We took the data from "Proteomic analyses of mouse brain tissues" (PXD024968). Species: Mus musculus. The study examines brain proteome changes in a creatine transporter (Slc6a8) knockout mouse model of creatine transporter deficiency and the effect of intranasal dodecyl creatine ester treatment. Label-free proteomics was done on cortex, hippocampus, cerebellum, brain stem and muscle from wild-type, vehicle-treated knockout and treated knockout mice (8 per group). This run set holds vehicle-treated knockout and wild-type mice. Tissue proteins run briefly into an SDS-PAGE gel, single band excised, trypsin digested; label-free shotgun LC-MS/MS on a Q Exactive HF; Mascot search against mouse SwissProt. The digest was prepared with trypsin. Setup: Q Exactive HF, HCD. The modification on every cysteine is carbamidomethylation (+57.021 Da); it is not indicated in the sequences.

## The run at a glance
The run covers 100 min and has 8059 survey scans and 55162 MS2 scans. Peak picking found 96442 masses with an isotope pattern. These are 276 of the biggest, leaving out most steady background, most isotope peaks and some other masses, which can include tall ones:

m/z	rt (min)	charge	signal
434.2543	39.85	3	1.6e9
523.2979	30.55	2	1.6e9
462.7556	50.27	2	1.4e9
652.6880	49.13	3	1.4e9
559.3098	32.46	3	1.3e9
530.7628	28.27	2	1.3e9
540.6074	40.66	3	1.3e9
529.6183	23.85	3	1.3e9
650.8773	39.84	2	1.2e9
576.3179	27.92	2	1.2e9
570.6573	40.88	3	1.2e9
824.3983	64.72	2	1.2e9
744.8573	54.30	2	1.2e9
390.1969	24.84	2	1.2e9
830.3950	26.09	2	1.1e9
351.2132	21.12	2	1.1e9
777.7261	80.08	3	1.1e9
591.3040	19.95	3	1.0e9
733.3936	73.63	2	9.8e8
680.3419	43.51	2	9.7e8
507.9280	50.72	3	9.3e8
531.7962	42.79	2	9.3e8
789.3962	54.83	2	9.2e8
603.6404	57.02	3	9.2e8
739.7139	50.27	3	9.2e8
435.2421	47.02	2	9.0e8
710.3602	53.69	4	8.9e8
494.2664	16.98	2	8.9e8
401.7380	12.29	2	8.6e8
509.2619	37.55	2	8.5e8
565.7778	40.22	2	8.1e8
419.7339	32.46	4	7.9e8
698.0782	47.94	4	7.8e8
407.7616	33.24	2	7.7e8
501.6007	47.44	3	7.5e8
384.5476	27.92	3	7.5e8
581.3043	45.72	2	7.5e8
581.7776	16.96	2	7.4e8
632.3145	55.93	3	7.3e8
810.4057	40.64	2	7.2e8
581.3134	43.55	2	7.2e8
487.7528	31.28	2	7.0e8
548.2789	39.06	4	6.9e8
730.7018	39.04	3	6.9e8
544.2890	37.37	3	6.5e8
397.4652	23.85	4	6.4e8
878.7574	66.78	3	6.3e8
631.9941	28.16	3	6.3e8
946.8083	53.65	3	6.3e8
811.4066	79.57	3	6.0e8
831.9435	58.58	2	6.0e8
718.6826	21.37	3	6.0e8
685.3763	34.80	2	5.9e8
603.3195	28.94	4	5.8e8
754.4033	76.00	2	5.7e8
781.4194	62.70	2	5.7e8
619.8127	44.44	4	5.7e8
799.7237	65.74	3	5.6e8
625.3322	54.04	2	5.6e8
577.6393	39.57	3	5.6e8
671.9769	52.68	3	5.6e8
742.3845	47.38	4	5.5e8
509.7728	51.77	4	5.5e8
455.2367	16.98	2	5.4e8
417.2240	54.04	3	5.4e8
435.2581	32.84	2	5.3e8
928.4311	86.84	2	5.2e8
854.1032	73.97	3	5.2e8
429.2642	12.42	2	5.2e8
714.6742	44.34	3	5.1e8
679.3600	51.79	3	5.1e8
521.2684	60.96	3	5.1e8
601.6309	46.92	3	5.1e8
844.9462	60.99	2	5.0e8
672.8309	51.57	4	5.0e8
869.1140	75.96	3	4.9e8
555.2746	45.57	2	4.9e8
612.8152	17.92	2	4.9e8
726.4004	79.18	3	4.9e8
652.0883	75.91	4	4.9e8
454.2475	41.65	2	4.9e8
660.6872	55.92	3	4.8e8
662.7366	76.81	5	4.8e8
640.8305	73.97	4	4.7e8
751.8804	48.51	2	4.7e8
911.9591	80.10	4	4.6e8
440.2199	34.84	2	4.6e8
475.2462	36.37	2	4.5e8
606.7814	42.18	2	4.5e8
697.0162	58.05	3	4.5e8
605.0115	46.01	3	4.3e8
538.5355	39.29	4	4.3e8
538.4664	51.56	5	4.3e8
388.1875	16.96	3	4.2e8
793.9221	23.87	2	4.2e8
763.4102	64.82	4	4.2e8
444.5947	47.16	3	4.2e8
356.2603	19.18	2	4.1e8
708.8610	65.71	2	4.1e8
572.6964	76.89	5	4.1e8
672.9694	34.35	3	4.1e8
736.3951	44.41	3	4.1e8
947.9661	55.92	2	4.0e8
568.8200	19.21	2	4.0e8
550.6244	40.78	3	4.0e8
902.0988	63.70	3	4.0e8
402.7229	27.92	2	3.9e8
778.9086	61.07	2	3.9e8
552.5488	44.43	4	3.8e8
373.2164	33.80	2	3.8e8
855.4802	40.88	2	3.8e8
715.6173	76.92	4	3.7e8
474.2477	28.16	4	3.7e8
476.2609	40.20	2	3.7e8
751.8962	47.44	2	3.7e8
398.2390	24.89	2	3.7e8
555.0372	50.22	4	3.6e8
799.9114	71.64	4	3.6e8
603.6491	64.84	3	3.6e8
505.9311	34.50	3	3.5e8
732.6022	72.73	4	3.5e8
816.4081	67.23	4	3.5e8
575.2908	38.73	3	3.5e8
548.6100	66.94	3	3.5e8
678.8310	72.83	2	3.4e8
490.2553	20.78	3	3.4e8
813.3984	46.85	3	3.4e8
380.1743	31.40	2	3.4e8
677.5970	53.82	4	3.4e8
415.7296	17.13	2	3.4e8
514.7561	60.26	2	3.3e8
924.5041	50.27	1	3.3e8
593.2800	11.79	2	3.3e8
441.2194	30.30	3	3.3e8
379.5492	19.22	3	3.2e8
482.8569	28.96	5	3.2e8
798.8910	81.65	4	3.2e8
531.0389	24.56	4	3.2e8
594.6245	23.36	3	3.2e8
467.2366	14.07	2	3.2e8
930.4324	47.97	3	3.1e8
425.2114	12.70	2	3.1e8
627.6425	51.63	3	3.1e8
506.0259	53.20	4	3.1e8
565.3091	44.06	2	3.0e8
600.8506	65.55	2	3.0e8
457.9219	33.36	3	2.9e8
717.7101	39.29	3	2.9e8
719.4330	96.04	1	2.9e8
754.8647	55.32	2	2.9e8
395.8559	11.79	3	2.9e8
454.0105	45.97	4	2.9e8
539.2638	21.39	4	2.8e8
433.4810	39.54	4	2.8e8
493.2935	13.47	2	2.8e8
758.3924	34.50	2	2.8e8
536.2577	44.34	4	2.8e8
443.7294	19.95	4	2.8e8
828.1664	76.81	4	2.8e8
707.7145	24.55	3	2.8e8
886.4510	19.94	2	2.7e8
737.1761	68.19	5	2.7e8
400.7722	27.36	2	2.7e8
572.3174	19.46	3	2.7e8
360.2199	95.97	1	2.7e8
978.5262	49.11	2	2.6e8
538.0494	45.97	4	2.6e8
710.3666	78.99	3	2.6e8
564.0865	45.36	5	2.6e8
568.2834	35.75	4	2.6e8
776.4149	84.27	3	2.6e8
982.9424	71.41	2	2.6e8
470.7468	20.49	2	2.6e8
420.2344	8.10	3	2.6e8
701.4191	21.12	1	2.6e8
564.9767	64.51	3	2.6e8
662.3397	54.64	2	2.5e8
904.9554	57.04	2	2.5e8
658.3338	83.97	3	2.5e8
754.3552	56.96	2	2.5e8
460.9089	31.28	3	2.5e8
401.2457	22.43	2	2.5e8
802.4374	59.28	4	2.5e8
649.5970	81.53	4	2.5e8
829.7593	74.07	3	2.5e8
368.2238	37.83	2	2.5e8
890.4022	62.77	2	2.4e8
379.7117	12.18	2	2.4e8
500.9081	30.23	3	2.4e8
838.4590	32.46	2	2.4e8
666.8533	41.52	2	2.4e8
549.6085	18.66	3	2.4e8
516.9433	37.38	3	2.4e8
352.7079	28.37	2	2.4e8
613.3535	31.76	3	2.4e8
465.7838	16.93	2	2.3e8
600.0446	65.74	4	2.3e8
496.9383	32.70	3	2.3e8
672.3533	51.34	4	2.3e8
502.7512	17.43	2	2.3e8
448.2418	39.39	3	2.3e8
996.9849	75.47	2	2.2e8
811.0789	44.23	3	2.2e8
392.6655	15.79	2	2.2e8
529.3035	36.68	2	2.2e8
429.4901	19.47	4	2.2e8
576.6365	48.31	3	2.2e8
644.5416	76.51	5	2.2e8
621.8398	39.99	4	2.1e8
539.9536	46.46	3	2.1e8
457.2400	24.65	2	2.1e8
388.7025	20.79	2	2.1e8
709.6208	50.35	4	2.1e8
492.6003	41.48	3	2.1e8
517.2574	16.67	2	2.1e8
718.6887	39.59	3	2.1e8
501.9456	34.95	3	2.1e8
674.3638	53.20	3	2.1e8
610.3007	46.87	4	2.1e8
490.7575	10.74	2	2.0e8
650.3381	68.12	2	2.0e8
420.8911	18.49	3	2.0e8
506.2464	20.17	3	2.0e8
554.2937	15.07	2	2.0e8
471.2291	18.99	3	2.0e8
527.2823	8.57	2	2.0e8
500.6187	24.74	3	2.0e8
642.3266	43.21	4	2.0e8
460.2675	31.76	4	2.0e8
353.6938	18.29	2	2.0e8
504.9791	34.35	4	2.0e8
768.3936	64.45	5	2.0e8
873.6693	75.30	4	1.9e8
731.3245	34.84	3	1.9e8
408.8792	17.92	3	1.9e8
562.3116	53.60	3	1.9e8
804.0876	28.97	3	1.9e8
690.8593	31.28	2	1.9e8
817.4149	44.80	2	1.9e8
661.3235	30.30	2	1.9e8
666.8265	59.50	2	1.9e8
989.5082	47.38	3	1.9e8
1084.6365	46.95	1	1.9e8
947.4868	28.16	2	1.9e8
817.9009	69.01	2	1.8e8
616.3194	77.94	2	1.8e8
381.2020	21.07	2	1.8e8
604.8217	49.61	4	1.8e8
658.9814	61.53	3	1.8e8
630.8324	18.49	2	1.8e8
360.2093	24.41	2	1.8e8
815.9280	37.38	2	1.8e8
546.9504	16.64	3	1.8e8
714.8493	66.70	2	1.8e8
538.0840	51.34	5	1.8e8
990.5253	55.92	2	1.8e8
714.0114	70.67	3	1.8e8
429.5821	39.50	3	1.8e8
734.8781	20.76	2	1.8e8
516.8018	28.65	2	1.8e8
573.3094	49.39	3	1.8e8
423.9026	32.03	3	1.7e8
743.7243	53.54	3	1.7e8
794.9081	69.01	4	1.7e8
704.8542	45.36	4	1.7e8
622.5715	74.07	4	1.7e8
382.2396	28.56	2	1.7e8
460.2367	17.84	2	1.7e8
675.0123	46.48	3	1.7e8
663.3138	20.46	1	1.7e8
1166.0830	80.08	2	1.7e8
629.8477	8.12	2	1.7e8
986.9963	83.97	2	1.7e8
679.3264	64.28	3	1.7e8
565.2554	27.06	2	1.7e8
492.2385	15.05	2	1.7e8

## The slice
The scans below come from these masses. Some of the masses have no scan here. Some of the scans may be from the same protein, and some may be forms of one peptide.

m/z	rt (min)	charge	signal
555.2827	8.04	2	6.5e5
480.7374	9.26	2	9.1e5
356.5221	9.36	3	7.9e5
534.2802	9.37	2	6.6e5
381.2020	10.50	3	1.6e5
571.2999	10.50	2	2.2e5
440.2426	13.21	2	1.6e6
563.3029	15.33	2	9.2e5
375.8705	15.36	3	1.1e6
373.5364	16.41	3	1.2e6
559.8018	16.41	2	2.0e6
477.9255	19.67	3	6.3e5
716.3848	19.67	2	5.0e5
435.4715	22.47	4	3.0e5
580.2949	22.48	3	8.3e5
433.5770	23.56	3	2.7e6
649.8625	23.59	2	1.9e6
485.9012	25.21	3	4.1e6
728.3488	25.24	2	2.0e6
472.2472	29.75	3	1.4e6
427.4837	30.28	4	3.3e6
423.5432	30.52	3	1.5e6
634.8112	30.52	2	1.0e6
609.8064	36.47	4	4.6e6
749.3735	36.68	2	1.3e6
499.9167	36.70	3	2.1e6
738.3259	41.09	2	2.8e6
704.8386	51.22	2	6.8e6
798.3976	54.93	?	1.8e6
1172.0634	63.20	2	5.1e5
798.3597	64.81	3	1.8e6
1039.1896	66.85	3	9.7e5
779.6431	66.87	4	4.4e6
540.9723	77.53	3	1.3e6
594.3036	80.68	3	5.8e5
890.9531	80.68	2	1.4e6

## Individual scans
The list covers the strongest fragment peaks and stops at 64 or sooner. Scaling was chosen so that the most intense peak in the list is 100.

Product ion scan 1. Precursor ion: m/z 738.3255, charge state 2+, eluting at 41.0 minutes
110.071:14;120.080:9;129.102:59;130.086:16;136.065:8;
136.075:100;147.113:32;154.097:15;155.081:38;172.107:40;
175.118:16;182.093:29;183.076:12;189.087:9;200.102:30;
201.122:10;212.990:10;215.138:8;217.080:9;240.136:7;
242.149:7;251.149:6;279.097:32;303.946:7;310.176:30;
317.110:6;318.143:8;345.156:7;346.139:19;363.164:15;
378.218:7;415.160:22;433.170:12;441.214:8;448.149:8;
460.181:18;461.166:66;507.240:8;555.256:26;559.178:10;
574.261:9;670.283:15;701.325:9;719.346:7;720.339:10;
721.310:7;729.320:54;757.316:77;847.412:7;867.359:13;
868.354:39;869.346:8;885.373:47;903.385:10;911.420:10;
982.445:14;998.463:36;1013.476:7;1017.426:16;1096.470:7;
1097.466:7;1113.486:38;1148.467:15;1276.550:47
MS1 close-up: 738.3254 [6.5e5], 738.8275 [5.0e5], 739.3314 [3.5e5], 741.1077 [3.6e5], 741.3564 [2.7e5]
Call: QAYDLQSDNMYK - firm, 99%
Protein: Nebulin (Neb, A0A571BF58)
Identified fragments: 136.075 imm. Y, 757.316 y6, 461.166 b4-NH3, 129.102 y1-H2O, 729.320 parent-H2O 2+, 1276.550 y10, 885.373 y7, 172.107 a2, 868.354 y7-NH3, 1113.486 y9, 998.463 y8, 147.113 y1, 279.097 YD internal, 200.102 b2, 310.176 y2, 182.093 b2-H2O, 555.256 y4, 346.139 b3-NH3, 460.181 b4-H2O, 130.086 y1-NH3, 1017.426 b9-H2O, 363.164 b3, 1148.467 b10-H2O, 670.283 y5, 867.359 y7-H2O, 183.076 b2-NH3, 903.385 b8-H2O, 701.325 b6-H2O, 448.149 SDNM internal, 441.214 y3, 345.156 b3-H2O, 242.149 LQ internal, 1097.466 y9-NH3 M+1, 1096.470 y9-NH3, 317.110 SDN internal

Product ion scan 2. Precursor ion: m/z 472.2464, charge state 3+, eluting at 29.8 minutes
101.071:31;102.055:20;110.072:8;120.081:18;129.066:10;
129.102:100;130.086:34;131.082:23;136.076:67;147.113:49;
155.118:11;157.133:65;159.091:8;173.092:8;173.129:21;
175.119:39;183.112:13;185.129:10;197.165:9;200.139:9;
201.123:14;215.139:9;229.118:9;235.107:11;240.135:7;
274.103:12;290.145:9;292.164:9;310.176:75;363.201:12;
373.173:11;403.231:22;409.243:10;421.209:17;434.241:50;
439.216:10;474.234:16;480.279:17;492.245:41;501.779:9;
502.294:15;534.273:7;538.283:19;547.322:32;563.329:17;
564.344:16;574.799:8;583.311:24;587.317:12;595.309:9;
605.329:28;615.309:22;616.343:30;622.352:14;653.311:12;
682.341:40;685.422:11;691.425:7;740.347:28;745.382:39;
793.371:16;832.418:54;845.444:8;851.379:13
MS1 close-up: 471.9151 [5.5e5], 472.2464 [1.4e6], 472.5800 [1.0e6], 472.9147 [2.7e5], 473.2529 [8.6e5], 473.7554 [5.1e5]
Call: not identified

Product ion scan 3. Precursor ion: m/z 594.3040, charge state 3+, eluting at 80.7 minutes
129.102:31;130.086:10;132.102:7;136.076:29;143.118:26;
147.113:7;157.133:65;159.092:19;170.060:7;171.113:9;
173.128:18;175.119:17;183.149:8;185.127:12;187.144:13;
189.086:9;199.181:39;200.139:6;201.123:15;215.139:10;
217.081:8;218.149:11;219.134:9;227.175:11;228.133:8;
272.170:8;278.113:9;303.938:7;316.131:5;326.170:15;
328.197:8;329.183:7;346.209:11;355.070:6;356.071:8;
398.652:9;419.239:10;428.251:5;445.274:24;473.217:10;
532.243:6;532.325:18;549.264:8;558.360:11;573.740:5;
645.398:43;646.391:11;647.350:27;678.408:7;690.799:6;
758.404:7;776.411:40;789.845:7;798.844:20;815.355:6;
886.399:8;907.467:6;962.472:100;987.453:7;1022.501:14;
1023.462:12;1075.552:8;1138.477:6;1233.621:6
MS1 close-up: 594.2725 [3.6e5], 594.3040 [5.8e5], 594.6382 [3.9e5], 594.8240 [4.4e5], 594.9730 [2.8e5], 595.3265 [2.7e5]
Call: GIYNTPLDMMSIVQAK - firm, 99%
Protein: Nebulin (Neb, A0A571BF58)
Identified fragments: 645.398 y6, 129.102 y1-H2O, 136.076 imm. Y, 143.118 a2, 445.274 y4, 326.170 PLD internal, 201.123 y2-NH3, 1022.501 y9, 346.209 y3, 558.360 y5, 218.149 y2, 130.086 y1-NH3, 171.113 b2, 328.197 y3-H2O, 549.264 b5, 987.453 b9-H2O, 147.113 y1, 329.183 y3-NH3, 532.243 b5-NH3, 200.139 y2-H2O, 907.467 y8, 428.251 y4-NH3

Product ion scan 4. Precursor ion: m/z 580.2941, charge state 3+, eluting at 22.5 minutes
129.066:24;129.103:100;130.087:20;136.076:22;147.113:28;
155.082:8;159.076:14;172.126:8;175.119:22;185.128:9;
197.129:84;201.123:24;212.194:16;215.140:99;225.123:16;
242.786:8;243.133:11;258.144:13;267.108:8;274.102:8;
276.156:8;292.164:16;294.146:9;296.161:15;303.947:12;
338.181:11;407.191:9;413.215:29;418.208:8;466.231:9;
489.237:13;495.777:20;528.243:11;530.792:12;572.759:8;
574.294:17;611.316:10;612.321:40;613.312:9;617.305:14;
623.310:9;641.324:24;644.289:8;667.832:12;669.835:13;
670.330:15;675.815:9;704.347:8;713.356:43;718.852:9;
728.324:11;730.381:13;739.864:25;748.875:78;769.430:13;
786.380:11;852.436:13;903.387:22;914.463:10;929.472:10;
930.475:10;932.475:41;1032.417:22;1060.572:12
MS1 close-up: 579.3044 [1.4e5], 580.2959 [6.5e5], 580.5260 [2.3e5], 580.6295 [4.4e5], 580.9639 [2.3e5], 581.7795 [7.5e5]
Call: EIASDYKYKLDHEK - firm, 99%
Protein: Nebulin (Neb, A0A571BF58)
Identified fragments: 129.103 y1-H2O, 215.140 a2, 748.875 y12 2+, 713.356 y11 2+, 932.475 y7, 612.321 y9 2+, 413.215 y3, 147.113 y1, 739.864 y12-H2O 2+, 641.324 y5, 136.076 imm. Y, 130.087 y1-NH3, 574.294 parent-H2O 3+, 225.123 b2-H2O, 292.164 YK internal, 296.161 b3-H2O, 159.076 AS internal, 258.144 y2-H2O, 769.430 y6, 669.835 y10 2+, 1060.572 y8, 530.792 y8 2+, 243.133 b2, 528.243 y4, 914.463 y7-H2O, 623.310 y5-H2O, 185.128 IA internal, 407.191 DYK internal, 274.102 ASD internal, 276.156 y2, 267.108 HE internal, 704.347 y11-H2O 2+

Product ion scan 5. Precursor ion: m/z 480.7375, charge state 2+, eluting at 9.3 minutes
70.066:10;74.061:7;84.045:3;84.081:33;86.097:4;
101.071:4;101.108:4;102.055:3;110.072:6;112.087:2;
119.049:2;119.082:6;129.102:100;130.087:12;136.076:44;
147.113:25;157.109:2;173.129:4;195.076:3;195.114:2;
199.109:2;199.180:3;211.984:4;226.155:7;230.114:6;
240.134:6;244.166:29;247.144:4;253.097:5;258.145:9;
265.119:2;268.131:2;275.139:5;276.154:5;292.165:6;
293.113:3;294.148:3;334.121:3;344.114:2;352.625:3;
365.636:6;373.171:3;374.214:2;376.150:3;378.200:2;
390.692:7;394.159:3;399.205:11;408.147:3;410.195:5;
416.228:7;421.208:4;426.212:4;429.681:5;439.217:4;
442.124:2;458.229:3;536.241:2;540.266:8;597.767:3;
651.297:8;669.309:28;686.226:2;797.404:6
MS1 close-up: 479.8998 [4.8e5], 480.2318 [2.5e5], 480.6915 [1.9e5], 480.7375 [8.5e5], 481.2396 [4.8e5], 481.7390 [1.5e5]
Call: YKETYEK - firm, 99%
Protein: Nebulin (Neb, A0A571BF58)
Identified fragments: 129.102 y1-H2O, 136.076 imm. Y, 84.081 imm. K-NH3, 669.309 y5, 147.113 y1, 130.087 y1-NH3, 399.205 y6 2+, 258.145 y2-H2O, 651.297 y5-H2O, 540.266 y4, 74.061 imm. T, 390.692 y6-NH3 2+, 797.404 y6, 292.165 b2, 276.154 y2, 275.139 b2-NH3, 439.217 y3, 101.108 imm. K, 421.208 b3, 376.150 ETY-H2O internal, 102.055 imm. E, 84.045 imm. E-H2O, 394.159 ETY internal

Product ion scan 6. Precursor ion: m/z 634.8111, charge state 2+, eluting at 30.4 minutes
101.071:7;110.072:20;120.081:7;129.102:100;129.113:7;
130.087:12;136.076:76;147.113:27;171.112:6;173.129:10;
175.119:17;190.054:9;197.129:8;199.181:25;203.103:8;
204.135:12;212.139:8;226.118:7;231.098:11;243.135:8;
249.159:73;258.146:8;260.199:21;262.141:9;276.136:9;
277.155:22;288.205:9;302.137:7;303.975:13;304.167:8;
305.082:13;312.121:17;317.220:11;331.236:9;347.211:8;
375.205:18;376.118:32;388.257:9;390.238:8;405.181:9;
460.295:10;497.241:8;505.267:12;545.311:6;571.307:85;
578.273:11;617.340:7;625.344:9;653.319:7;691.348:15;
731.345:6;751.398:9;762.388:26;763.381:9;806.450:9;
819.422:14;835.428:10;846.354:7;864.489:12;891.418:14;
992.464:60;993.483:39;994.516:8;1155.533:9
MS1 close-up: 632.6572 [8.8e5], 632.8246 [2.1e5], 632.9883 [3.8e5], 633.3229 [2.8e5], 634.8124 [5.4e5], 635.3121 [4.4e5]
Call: LYTEAWDKDK - firm, 99%
Protein: Nebulin (Neb, A0A571BF58)
Identified fragments: 129.102 y1-H2O, 136.076 imm. Y, 249.159 a2, 992.464 y8, 147.113 y1, 762.388 y6, 277.155 b2, 691.348 y5, 891.418 y7, 130.087 y1-NH3, 505.267 y4, 578.273 b5, 1155.533 y9, 262.141 y2, 390.238 y3, 302.137 TEA internal

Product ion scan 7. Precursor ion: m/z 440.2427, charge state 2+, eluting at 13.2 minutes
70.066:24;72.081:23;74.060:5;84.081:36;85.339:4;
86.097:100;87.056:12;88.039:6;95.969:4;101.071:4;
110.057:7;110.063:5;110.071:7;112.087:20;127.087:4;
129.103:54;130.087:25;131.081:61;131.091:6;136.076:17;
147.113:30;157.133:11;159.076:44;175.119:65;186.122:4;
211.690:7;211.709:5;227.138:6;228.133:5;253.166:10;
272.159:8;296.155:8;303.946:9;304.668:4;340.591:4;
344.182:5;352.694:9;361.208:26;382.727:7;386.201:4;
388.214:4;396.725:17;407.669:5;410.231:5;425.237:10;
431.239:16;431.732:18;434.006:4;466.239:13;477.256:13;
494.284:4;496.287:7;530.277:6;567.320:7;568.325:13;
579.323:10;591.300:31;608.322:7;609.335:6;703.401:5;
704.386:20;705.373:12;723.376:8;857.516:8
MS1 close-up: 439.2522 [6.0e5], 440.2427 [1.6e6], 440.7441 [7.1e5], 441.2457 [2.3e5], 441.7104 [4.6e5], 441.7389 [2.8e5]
Call: SALNYRR - firm, 99%
Protein: Nebulin (Neb, A0A571BF58)
Identified fragments: 86.097 imm. L/I, 175.119 y1, 131.081 a2, 159.076 b2, 591.300 y4-NH3, 361.208 y5 2+, 704.386 y5-NH3, 112.087 imm. R-NH3, 431.732 parent-NH3 2+, 396.725 y6 2+, 136.076 imm. Y, 431.239 parent-H2O 2+, 477.256 y3-NH3, 705.373 b6, 87.056 imm. N, 352.694 y5-NH3 2+, 272.159 b3, 296.155 y4-NH3 2+, 608.322 y4, 228.133 LN internal, 344.182 b6-H2O 2+, 304.668 y4 2+, 386.201 b4, 388.214 y6-NH3 2+, 494.284 y3

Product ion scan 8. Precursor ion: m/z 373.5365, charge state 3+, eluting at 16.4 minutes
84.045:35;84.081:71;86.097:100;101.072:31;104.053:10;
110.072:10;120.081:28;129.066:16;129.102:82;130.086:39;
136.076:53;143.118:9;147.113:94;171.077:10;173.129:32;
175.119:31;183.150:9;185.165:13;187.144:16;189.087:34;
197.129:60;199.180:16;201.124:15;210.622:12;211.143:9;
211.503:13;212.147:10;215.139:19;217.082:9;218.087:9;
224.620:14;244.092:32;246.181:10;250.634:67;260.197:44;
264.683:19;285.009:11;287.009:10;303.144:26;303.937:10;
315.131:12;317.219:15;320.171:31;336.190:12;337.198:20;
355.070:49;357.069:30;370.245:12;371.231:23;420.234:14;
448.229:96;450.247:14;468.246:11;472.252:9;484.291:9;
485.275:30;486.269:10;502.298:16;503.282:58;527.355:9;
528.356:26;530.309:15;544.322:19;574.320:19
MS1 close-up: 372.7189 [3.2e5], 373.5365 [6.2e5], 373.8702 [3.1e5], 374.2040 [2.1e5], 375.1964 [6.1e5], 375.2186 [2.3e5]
Call: YRQPADQLK - firm, 99%
Protein: Nebulin (Neb, A0A571BF58)
Identified fragments: 86.097 imm. L/I, 448.229 b3, 147.113 y1, 129.102 y1-H2O, 84.081 imm. K-NH3, 503.282 y4, 136.076 imm. Y, 260.197 y2, 130.086 y1-NH3, 84.045 imm. Q-NH3, 320.171 b2, 101.072 imm. Q, 485.275 y4-H2O, 303.144 b2-NH3, 371.231 y3-NH3, 574.320 y5, 224.620 b3 2+, 420.234 a3, 336.190 y6 2+, 370.245 y3-H2O, 315.131 ADQ internal

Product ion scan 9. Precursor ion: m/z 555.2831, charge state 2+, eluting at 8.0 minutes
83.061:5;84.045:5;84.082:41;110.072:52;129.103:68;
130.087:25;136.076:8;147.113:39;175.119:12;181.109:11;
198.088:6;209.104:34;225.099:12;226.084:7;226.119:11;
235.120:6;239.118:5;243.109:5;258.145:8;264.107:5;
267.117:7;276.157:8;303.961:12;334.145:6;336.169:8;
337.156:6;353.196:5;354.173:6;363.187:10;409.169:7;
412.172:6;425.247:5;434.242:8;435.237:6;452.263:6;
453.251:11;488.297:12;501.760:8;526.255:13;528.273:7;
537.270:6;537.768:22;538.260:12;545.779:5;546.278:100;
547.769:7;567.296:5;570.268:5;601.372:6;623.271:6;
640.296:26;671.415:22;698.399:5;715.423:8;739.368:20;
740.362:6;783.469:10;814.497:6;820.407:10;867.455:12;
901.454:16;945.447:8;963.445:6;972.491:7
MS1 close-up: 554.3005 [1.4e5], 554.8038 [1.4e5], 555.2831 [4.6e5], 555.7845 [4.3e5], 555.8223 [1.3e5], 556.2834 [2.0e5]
Call: QNKVNYSEK - firm, 99%
Protein: Nebulin (Neb, A0A571BF58)
Identified fragments: 546.278 parent-H2O 2+, 129.103 y1-H2O, 84.082 imm. K-NH3, 147.113 y1, 640.296 y5, 130.087 y1-NH3, 739.368 y6, 526.255 y4, 867.455 y7, 225.099 b2-H2O, 453.251 b4-NH3, 363.187 y3, 276.157 y2, 136.076 imm. Y, 945.447 b8-H2O, 258.145 y2-H2O, 226.084 b2-NH3, 963.445 b8, 354.173 b3-NH3, 623.271 y5-NH3, 452.263 b4-H2O, 353.196 b3-H2O, 567.296 b5-NH3, 84.045 imm. E-H2O, 243.109 b2

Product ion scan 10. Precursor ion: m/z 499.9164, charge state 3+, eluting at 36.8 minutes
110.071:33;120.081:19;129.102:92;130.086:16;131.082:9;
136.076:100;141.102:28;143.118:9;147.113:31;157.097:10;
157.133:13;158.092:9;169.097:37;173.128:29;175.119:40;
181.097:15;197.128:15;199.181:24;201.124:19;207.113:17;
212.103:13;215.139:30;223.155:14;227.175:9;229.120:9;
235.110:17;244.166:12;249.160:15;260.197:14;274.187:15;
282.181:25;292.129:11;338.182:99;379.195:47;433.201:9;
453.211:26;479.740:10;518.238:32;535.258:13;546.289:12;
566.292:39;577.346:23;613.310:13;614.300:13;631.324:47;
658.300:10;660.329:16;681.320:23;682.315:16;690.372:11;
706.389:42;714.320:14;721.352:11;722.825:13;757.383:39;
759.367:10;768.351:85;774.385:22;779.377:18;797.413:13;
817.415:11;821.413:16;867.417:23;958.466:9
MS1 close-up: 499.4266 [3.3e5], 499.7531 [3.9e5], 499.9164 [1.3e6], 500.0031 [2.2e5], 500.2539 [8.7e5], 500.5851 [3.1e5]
Call: KCQTLVSDIDYR - firm, 99%
Protein: Nebulin (Neb, A0A571BF58)
Identified fragments: 136.076 imm. Y, 338.182 y2, 768.351 y6, 631.324 b5, 175.119 y1, 566.292 y4, 518.238 b4, 453.211 y3, 867.417 y7, 681.320 y5, 614.300 b5-NH3, 613.310 b5-H2O, 817.415 b7, 158.092 y1-NH3

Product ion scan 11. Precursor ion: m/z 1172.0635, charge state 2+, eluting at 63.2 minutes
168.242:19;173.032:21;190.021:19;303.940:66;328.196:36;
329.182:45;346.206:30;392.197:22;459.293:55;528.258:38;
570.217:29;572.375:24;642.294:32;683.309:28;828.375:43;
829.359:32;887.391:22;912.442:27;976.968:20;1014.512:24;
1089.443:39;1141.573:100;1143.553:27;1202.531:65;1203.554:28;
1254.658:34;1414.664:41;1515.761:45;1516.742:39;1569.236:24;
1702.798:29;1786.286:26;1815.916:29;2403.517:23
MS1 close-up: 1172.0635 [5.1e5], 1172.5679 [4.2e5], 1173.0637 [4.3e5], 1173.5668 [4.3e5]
Call: NYLHNWTCLPDQNDIIQAK - firm, 99%
Protein: Nebulin (Neb, A0A571BF58)
Identified fragments: 1141.573 y10, 1202.531 b9, 459.293 y4, 329.182 y3-NH3, 1515.761 y13, 828.375 b6, 1414.664 y12, 1089.443 b8, 528.258 b4, 328.196 y3-H2O, 1254.658 y11, 642.294 b5, 346.206 y3, 572.375 y5, 976.968 y16 2+

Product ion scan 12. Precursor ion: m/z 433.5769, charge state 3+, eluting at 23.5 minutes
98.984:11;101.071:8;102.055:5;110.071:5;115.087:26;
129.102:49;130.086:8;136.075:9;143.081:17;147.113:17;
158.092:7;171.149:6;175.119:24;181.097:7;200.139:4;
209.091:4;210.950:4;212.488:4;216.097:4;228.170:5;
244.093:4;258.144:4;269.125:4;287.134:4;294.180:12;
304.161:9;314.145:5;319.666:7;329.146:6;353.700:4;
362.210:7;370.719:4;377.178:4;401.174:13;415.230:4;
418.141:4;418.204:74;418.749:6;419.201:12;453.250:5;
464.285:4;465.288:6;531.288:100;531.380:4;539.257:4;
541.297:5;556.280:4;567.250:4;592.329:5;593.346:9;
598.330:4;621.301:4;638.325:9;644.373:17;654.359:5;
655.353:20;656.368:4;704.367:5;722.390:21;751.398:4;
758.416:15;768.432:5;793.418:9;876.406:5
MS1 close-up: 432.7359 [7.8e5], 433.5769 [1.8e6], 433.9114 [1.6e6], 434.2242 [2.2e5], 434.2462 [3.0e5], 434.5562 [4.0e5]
Call: VKNAQNLLNER - firm, 98%
Protein: Nebulin (Neb, A0A571BF58)
Identified fragments: 531.288 y4, 418.204 y3, 175.119 y1, 655.353 b6, 644.373 y5, 758.416 y6, 401.174 y3-NH3, 638.325 b6-NH3, 304.161 y2, 101.071 imm. Q, 158.092 y1-NH3, 319.666 b6-NH3 2+, 102.055 imm. E, 228.170 b2, 768.432 b7, 314.145 NAQ internal, 287.134 y2-NH3, 244.093 NE internal, 216.097 NE-CO internal

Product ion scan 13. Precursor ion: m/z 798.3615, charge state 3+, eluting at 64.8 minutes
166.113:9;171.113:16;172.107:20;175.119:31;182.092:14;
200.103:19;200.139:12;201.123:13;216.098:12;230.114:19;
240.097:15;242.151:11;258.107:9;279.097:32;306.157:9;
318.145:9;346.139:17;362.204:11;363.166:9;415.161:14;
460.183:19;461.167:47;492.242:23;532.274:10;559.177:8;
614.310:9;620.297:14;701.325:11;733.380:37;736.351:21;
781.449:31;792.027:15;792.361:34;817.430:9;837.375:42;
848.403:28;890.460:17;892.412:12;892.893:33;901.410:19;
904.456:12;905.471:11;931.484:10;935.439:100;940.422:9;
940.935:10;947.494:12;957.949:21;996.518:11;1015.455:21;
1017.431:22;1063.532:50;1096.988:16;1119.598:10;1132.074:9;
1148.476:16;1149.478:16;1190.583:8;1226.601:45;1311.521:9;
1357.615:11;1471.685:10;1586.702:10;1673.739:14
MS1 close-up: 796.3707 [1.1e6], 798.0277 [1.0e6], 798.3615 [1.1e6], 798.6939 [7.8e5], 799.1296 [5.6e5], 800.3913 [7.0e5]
Call: QAYDLQSDNMYKSDLQWMR as its M+1 isotope - firm, 99%
Protein: Nebulin (Neb, A0A571BF58)
Identified fragments: 935.439 y7, 1063.532 y8, 461.167 b4-NH3, 1226.601 y9, 837.375 y13 2+, 733.380 y5, 792.361 parent-NH3 3+, 892.893 y14-NH3 2+, 279.097 YD internal, 175.119 y1, 848.403 y6, 492.242 y3, 1017.431 b9-H2O, 957.949 y15 2+, 1015.455 y16 2+, 736.351 y11 2+, 172.107 a2, 200.103 b2, 901.410 y14 2+, 460.183 b4-H2O, 346.139 b3-NH3, 1096.988 y17 2+, 1149.478 b10-H2O M+1, 1148.476 b10-H2O, 792.027 parent-H2O 3+, 620.297 y4, 182.092 b2-H2O, 1673.739 y13, 216.098 QS internal, 892.412 y14-H2O 2+, 242.151 LQ internal, 701.325 b6-H2O, 1357.615 y10, 532.274 y8 2+, 1471.685 y11, 1586.702 y12, 1311.521 b11-H2O, 306.157 y2, 363.166 b3

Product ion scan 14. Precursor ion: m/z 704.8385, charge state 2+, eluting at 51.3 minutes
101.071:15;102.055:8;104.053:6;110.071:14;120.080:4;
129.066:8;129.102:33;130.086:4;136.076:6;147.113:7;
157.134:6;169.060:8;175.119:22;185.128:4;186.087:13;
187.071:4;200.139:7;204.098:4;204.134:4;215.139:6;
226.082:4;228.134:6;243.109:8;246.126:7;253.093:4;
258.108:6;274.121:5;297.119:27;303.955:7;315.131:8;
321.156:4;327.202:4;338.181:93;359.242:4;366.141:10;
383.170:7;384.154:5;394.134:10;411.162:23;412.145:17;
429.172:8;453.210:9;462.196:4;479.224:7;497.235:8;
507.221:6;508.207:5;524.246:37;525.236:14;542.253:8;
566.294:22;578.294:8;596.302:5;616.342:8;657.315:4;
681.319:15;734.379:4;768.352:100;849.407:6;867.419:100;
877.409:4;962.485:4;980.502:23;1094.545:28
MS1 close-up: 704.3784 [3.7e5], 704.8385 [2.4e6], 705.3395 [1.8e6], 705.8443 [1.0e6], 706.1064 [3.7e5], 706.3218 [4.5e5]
Call: EGQNLVSDIDYR - firm, 99%
Protein: Nebulin (Neb, A0A571BF58)
Identified fragments: 867.419 y7, 768.352 y6, 338.181 y2, 524.246 b5-H2O, 1094.545 y9, 297.119 b3-H2O, 980.502 y8, 411.162 b4-H2O, 175.119 y1, 566.294 y4, 412.145 b4-NH3, 681.319 y5, 101.071 imm. Q, 186.087 GQ internal, 453.210 y3, 315.131 b3, 102.055 a1, 542.253 b5, 169.060 b2-H2O, 429.172 b4, 243.109 QN internal, 200.139 NL-CO internal, 136.076 imm. Y, 228.134 NL internal, 849.407 y7-H2O, 327.202 NLV internal, 962.485 y8-H2O, 187.071 b2, 321.156 y2-NH3

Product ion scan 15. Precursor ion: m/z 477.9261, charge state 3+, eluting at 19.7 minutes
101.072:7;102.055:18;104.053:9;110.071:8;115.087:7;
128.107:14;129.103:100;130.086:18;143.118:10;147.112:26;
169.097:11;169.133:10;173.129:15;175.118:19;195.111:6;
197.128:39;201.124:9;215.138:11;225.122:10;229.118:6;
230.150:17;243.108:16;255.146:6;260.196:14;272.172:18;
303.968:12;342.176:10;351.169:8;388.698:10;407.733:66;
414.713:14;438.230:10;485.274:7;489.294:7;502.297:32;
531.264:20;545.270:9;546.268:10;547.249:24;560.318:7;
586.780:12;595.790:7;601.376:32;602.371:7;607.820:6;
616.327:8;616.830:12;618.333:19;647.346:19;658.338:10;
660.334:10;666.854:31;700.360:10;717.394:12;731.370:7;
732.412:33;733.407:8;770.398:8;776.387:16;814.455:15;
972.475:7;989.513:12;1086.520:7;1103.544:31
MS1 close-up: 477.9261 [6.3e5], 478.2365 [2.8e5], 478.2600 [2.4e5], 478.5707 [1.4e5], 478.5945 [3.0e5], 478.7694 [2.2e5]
Call: VTKNQEMVNQIK - firm, 99%
Protein: Nebulin (Neb, A0A571BF58)
Identified fragments: 129.103 y1-H2O, 732.412 y6, 601.376 y5, 502.297 y4, 666.854 y11 2+, 1103.544 y9, 147.112 y1, 130.086 y1-NH3, 102.055 imm. E, 173.129 a2, 260.196 y2, 616.830 y10 2+ M+1, 989.513 y8, 586.780 b10 2+, 342.176 b6-NH3 2+, 700.360 b6, 658.338 y11-NH3 2+, 104.053 imm. M, 201.124 b2, 616.327 y10 2+, 972.475 y8-NH3, 485.274 y4-NH3, 101.072 imm. Q, 1086.520 y9-NH3, 607.820 y10-NH3 2+

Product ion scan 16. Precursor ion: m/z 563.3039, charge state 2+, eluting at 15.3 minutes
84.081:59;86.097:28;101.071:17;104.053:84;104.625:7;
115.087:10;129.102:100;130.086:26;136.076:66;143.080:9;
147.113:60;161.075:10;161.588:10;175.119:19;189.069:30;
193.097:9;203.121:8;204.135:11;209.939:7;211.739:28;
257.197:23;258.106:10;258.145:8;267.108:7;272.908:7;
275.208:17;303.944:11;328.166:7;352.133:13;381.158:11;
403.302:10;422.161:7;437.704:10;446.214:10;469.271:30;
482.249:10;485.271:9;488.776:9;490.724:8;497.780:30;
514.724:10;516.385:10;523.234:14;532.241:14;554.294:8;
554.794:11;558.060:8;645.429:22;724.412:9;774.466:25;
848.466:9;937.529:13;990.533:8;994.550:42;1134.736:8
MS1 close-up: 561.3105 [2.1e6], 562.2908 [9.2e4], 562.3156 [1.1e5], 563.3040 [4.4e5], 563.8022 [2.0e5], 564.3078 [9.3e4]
Call: MGYEELKKK - firm, 99%
Protein: Nebulin (Neb, A0A571BF58)
Identified fragments: 129.102 y1-H2O, 104.053 imm. M, 136.076 imm. Y, 147.113 y1, 84.081 imm. K-NH3, 994.550 y8, 189.069 b2, 497.780 y8 2+, 469.271 y7 2+, 86.097 imm. L/I, 130.086 y1-NH3, 774.466 y6, 257.197 y2-H2O, 645.429 y5, 275.208 y2, 937.529 y7, 352.133 b3, 554.794 parent-NH3 2+, 516.385 y4, 403.302 y3, 161.075 a2, 488.776 y8-H2O 2+, 554.294 parent-H2O 2+

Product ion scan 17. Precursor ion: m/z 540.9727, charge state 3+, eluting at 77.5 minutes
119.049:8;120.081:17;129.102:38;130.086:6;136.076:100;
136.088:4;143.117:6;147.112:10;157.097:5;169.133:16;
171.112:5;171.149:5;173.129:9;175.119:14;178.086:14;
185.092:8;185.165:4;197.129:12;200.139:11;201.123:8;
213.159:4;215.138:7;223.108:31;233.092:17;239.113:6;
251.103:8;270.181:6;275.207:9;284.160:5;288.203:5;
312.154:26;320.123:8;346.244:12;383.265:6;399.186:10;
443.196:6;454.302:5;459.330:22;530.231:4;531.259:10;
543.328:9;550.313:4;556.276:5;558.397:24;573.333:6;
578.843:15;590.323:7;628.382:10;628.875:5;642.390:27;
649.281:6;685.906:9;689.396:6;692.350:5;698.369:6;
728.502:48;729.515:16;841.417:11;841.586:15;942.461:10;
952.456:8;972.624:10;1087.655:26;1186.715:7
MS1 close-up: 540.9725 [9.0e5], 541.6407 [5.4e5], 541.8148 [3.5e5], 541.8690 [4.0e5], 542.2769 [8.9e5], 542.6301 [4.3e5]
Call: YSSPVDMLGIVLAKK - firm, 99%
Protein: Nebulin (Neb, A0A571BF58)
Identified fragments: 136.076 imm. Y, 728.502 y7, 129.102 y1-H2O, 223.108 a2, 642.390 y12 2+, 1087.655 y10, 312.154 PVD internal, 558.397 y5, 459.330 y4, 233.092 b2-H2O, 169.133 PV-CO internal, 841.586 y8, 346.244 y3, 197.129 PV internal, 200.139 AK internal, 972.624 y9, 147.112 y1, 399.186 SPVD internal, 275.207 y2, 685.906 y13 2+, 185.092 SP internal, 251.103 b2, 320.123 b3-H2O, 1186.715 y11, 270.181 GIV internal, 383.265 LGIV internal, 130.086 y1-NH3, 649.281 b6, 443.196 PVDM internal, 143.117 LG-CO internal, 171.112 LG internal, 157.097 SP-CO internal, 284.160 SPV internal, 556.276 PVDML internal, 185.165 IV-CO internal, 213.159 IV internal

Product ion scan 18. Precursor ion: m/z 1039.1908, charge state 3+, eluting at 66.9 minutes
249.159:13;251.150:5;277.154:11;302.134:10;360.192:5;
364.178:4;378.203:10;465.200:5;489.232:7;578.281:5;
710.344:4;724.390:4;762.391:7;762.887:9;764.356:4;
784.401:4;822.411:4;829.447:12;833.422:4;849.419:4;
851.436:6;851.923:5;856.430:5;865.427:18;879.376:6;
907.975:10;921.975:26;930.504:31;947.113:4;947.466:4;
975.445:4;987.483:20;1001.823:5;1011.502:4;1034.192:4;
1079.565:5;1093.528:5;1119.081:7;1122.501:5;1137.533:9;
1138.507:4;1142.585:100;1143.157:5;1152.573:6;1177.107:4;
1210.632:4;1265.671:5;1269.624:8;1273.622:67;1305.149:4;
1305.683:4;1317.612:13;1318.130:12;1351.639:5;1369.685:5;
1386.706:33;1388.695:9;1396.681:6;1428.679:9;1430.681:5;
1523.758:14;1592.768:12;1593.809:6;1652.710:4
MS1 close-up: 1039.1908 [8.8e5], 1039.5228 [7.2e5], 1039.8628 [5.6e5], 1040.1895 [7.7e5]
Call: LYTEAWDKDKTQIHIMPDTPEIMLAR - firm, 99%
Protein: Nebulin (Neb, A0A571BF58)
Identified fragments: 1142.585 y10, 1273.622 y11, 1386.706 y12, 930.504 y8, 921.975 b15 2+, 987.483 b16 2+, 865.427 b14 2+, 1523.758 y13, 249.159 a2, 829.447 y7, 1592.768 b13, 277.154 b2, 378.203 b3, 302.134 TEA internal, 762.887 y13 2+ M+1, 1269.624 y21 2+, 762.391 y13 2+, 489.232 b4-H2O, 1119.081 y19 2+, 879.376 b7, 856.430 b14-H2O 2+, 1351.639 b11, 1122.501 b9, 360.192 b3-H2O, 1369.685 y23 2+, 578.281 b5, 1093.528 b18 2+, 251.150 IH internal, 1305.149 y22 2+, 764.356 b6

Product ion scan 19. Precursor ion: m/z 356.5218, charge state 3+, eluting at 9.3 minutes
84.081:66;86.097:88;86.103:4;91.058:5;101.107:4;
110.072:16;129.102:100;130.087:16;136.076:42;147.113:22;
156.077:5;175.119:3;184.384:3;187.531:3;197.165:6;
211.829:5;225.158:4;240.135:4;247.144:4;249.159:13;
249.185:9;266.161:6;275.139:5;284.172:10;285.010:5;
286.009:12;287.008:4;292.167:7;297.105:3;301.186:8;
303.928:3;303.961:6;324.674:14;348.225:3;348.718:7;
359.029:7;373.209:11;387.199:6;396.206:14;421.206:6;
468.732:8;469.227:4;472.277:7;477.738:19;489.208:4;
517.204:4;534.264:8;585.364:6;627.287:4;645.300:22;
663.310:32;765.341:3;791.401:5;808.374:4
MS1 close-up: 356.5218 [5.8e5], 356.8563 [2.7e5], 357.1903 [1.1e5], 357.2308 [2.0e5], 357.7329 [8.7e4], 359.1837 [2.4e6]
Call: LYKESYHK - firm, 99%
Protein: Nebulin (Neb, A0A571BF58)
Identified fragments: 129.102 y1-H2O, 86.097 imm. L/I, 84.081 imm. K-NH3, 136.076 imm. Y, 663.310 y5, 147.113 y1, 645.300 y5-H2O, 477.738 y7 2+, 110.072 imm. H, 130.087 y1-NH3, 396.206 y6 2+, 249.159 a2, 284.172 y2, 534.264 y4, 468.732 y7-H2O 2+, 292.167 YK internal, 266.161 y2-H2O, 387.199 y6-H2O 2+, 421.206 YKE internal, 791.401 y6, 101.107 imm. K, 517.204 ESYH internal, 469.227 y7-NH3 2+

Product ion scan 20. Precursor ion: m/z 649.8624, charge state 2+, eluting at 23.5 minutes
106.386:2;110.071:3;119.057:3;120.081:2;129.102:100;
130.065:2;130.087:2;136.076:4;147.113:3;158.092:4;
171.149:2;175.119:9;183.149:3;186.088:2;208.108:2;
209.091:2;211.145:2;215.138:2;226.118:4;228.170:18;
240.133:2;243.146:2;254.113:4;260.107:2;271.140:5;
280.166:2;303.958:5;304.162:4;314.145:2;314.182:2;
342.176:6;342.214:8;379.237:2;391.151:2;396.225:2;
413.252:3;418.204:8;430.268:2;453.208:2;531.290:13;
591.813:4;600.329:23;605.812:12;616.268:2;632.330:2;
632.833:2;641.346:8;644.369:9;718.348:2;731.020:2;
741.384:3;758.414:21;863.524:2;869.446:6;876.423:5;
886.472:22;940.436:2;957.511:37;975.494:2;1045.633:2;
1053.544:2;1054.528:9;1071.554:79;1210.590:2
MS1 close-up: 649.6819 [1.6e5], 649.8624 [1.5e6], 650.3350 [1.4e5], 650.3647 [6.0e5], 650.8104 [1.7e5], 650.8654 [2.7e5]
Same neutral mass as scan 12, in a different charge state and at about the same time. Recurring here: that scan's b2, y1, y2, y3, y4, y5 and y6.
Call: VKNAQNLLNER - firm, 99%
Protein: Nebulin (Neb, A0A571BF58)
Identified fragments: 1071.554 y9, 957.511 y8, 600.329 y10 2+, 886.472 y7, 758.414 y6, 228.170 b2, 531.290 y4, 175.119 y1, 644.369 y5, 1054.528 y9-NH3, 641.346 parent-NH3 2+, 342.214 b3, 418.204 y3, 869.446 y7-NH3, 304.162 y2, 591.813 y10-NH3 2+, 158.092 y1-NH3, 413.252 b4, 741.384 y6-NH3, 314.145 NAQ internal, 396.225 b4-NH3, 314.182 y5-NH3 2+, 186.088 NA internal, 243.146 KN internal, 211.145 b2-NH3, 1053.544 y9-H2O

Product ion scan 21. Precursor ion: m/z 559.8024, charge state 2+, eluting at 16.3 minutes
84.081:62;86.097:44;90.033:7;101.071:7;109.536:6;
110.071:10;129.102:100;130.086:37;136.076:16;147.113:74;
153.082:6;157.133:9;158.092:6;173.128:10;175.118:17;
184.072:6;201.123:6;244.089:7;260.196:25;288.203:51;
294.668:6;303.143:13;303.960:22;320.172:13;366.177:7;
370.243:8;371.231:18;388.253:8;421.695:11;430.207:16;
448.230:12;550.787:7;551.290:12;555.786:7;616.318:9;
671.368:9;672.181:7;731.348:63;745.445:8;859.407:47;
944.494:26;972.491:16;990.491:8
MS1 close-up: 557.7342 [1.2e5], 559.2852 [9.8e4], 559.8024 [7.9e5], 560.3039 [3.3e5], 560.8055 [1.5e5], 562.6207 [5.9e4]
Same neutral mass as scan 8, at another charge and at about the same time. The peaks in common include that scan's b2, b3, y1 and y2.
Call: YRQPADQLK - firm, 99%
Protein: Nebulin (Neb, A0A571BF58)
Identified fragments: 129.102 y1-H2O, 147.113 y1, 731.348 b6, 84.081 imm. K-NH3, 859.407 b7, 86.097 imm. L/I, 130.086 y1-NH3, 944.494 a8, 260.196 y2, 371.231 y3-NH3, 972.491 b8, 136.076 imm. Y, 430.207 b7 2+, 320.172 b2, 303.143 b2-NH3, 551.290 parent-NH3 2+, 448.230 b3, 421.695 b7-NH3 2+, 616.318 b5, 671.368 y6, 370.243 y3-H2O, 388.253 y3, 101.071 imm. Q, 366.177 b6 2+

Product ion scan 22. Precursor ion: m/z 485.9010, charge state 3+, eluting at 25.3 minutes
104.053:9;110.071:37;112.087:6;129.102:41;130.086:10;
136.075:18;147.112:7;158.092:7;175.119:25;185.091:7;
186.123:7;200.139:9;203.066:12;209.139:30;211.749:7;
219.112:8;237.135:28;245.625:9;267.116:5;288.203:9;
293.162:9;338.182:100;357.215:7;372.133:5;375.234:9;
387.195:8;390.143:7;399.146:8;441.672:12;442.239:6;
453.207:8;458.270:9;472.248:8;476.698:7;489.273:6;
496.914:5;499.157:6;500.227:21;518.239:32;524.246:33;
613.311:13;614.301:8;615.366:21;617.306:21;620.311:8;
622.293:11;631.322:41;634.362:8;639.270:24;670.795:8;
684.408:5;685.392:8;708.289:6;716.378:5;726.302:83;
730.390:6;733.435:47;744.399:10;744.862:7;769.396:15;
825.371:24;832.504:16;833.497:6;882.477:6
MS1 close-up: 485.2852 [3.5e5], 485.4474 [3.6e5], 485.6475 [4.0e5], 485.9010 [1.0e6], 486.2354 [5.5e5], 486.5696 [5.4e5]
Call: KCQTLVSDADYR - firm, 99%
Protein: Nebulin (Neb, A0A571BF58)
Identified fragments: 338.182 y2, 726.302 y6, 631.322 b5, 524.246 y4, 518.239 b4, 175.119 y1, 639.270 y5, 825.371 y7, 500.227 b4-H2O, 136.075 imm. Y, 613.311 b5-H2O, 203.066 SD internal, 453.207 y3, 614.301 b5-NH3, 158.092 y1-NH3, 390.143 CQT internal, 112.087 imm. R-NH3, 730.390 b6, 708.289 y6-H2O, 372.133 CQT-H2O internal

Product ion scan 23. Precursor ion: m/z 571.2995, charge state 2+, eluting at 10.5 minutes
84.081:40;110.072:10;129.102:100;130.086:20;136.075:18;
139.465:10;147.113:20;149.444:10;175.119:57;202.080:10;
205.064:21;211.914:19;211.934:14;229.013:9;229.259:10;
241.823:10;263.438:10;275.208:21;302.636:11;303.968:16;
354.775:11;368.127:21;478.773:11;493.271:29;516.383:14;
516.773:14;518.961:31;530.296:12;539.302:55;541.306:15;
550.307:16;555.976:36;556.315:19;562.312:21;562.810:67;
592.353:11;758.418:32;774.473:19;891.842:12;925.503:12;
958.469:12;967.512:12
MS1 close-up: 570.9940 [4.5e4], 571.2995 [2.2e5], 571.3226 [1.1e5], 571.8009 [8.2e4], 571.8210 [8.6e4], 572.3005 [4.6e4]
Compared with scan 16, the neutral mass is about 15.99 Da heavier. Shared peaks include scan 16's y1, y2, y4 and y6. Moved by the same mass: that scan's b2 to 205.064, b3 to 368.127.
Call: M(ox)GYEELKKK - firm, 99%
Protein: Nebulin (Neb, A0A571BF58)
Identified fragments: 129.102 y1-H2O, 539.302 parent-CH4SO 2+, 84.081 imm. K-NH3, 275.208 y2, 205.064 b2, 368.127 b3, 147.113 y1, 130.086 y1-NH3, 774.473 y6, 136.075 imm. Y, 516.383 y4

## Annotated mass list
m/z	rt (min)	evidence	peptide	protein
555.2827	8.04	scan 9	QNKVNYSEK	Neb
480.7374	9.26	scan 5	YKETYEK	Neb
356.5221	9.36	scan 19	LYKESYHK	Neb
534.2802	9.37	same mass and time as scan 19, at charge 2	LYKESYHK	Neb
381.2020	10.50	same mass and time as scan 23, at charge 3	M(ox)GYEELKKK	Neb
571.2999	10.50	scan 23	M(ox)GYEELKKK	Neb
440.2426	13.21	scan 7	SALNYRR	Neb
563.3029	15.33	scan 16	MGYEELKKK	Neb
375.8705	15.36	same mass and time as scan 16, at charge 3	MGYEELKKK	Neb
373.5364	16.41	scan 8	YRQPADQLK	Neb
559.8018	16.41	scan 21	YRQPADQLK	Neb
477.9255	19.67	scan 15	VTKNQEMVNQIK	Neb
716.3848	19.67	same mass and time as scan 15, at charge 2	VTKNQEMVNQIK	Neb
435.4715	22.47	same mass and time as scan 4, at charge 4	EIASDYKYKLDHEK	Neb
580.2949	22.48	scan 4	EIASDYKYKLDHEK	Neb
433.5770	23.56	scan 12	VKNAQNLLNER	Neb
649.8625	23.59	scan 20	VKNAQNLLNER	Neb
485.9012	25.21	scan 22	KCQTLVSDADYR	Neb
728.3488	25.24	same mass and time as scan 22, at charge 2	KCQTLVSDADYR	Neb
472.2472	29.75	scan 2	unknown	-
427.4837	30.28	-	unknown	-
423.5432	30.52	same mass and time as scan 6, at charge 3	LYTEAWDKDK	Neb
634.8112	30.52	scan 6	LYTEAWDKDK	Neb
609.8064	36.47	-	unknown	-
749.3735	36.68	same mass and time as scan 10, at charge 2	KCQTLVSDIDYR	Neb
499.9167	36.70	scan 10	KCQTLVSDIDYR	Neb
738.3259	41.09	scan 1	QAYDLQSDNMYK	Neb
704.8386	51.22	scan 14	EGQNLVSDIDYR	Neb
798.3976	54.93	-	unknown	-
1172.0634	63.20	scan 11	NYLHNWTCLPDQNDIIQAK	Neb
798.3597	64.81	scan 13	QAYDLQSDNMYKSDLQWMR as its M+1 isotope	Neb
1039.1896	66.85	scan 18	LYTEAWDKDKTQIHIMPDTPEIMLAR	Neb
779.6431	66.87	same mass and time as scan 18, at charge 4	LYTEAWDKDKTQIHIMPDTPEIMLAR	Neb
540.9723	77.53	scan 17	YSSPVDMLGIVLAKK	Neb
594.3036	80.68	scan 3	GIYNTPLDMMSIVQAK	Neb
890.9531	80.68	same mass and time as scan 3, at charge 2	GIYNTPLDMMSIVQAK	Neb

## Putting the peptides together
- Scans 1, 3, 4, 5, 6, 7, 8, 9, 10, 11, 12, 13, 14, 15, 16, 17, 18, 19, 20, 21, 22 and 23: 19 peptides of Nebulin (Neb, A0A571BF58). These scans cover residues 2512-2520, 2609-2620, 2743-2751, 2883-2901, 2960-2985, 3567-3581, 3900-3908, 4079-4097, 4294-4309, 4374-4384, 4725-4738, 4795-4806, 5011-5018, 5037-5048, 5101-5112, 5219-5225 and 5253-5259 of its 7523 residues.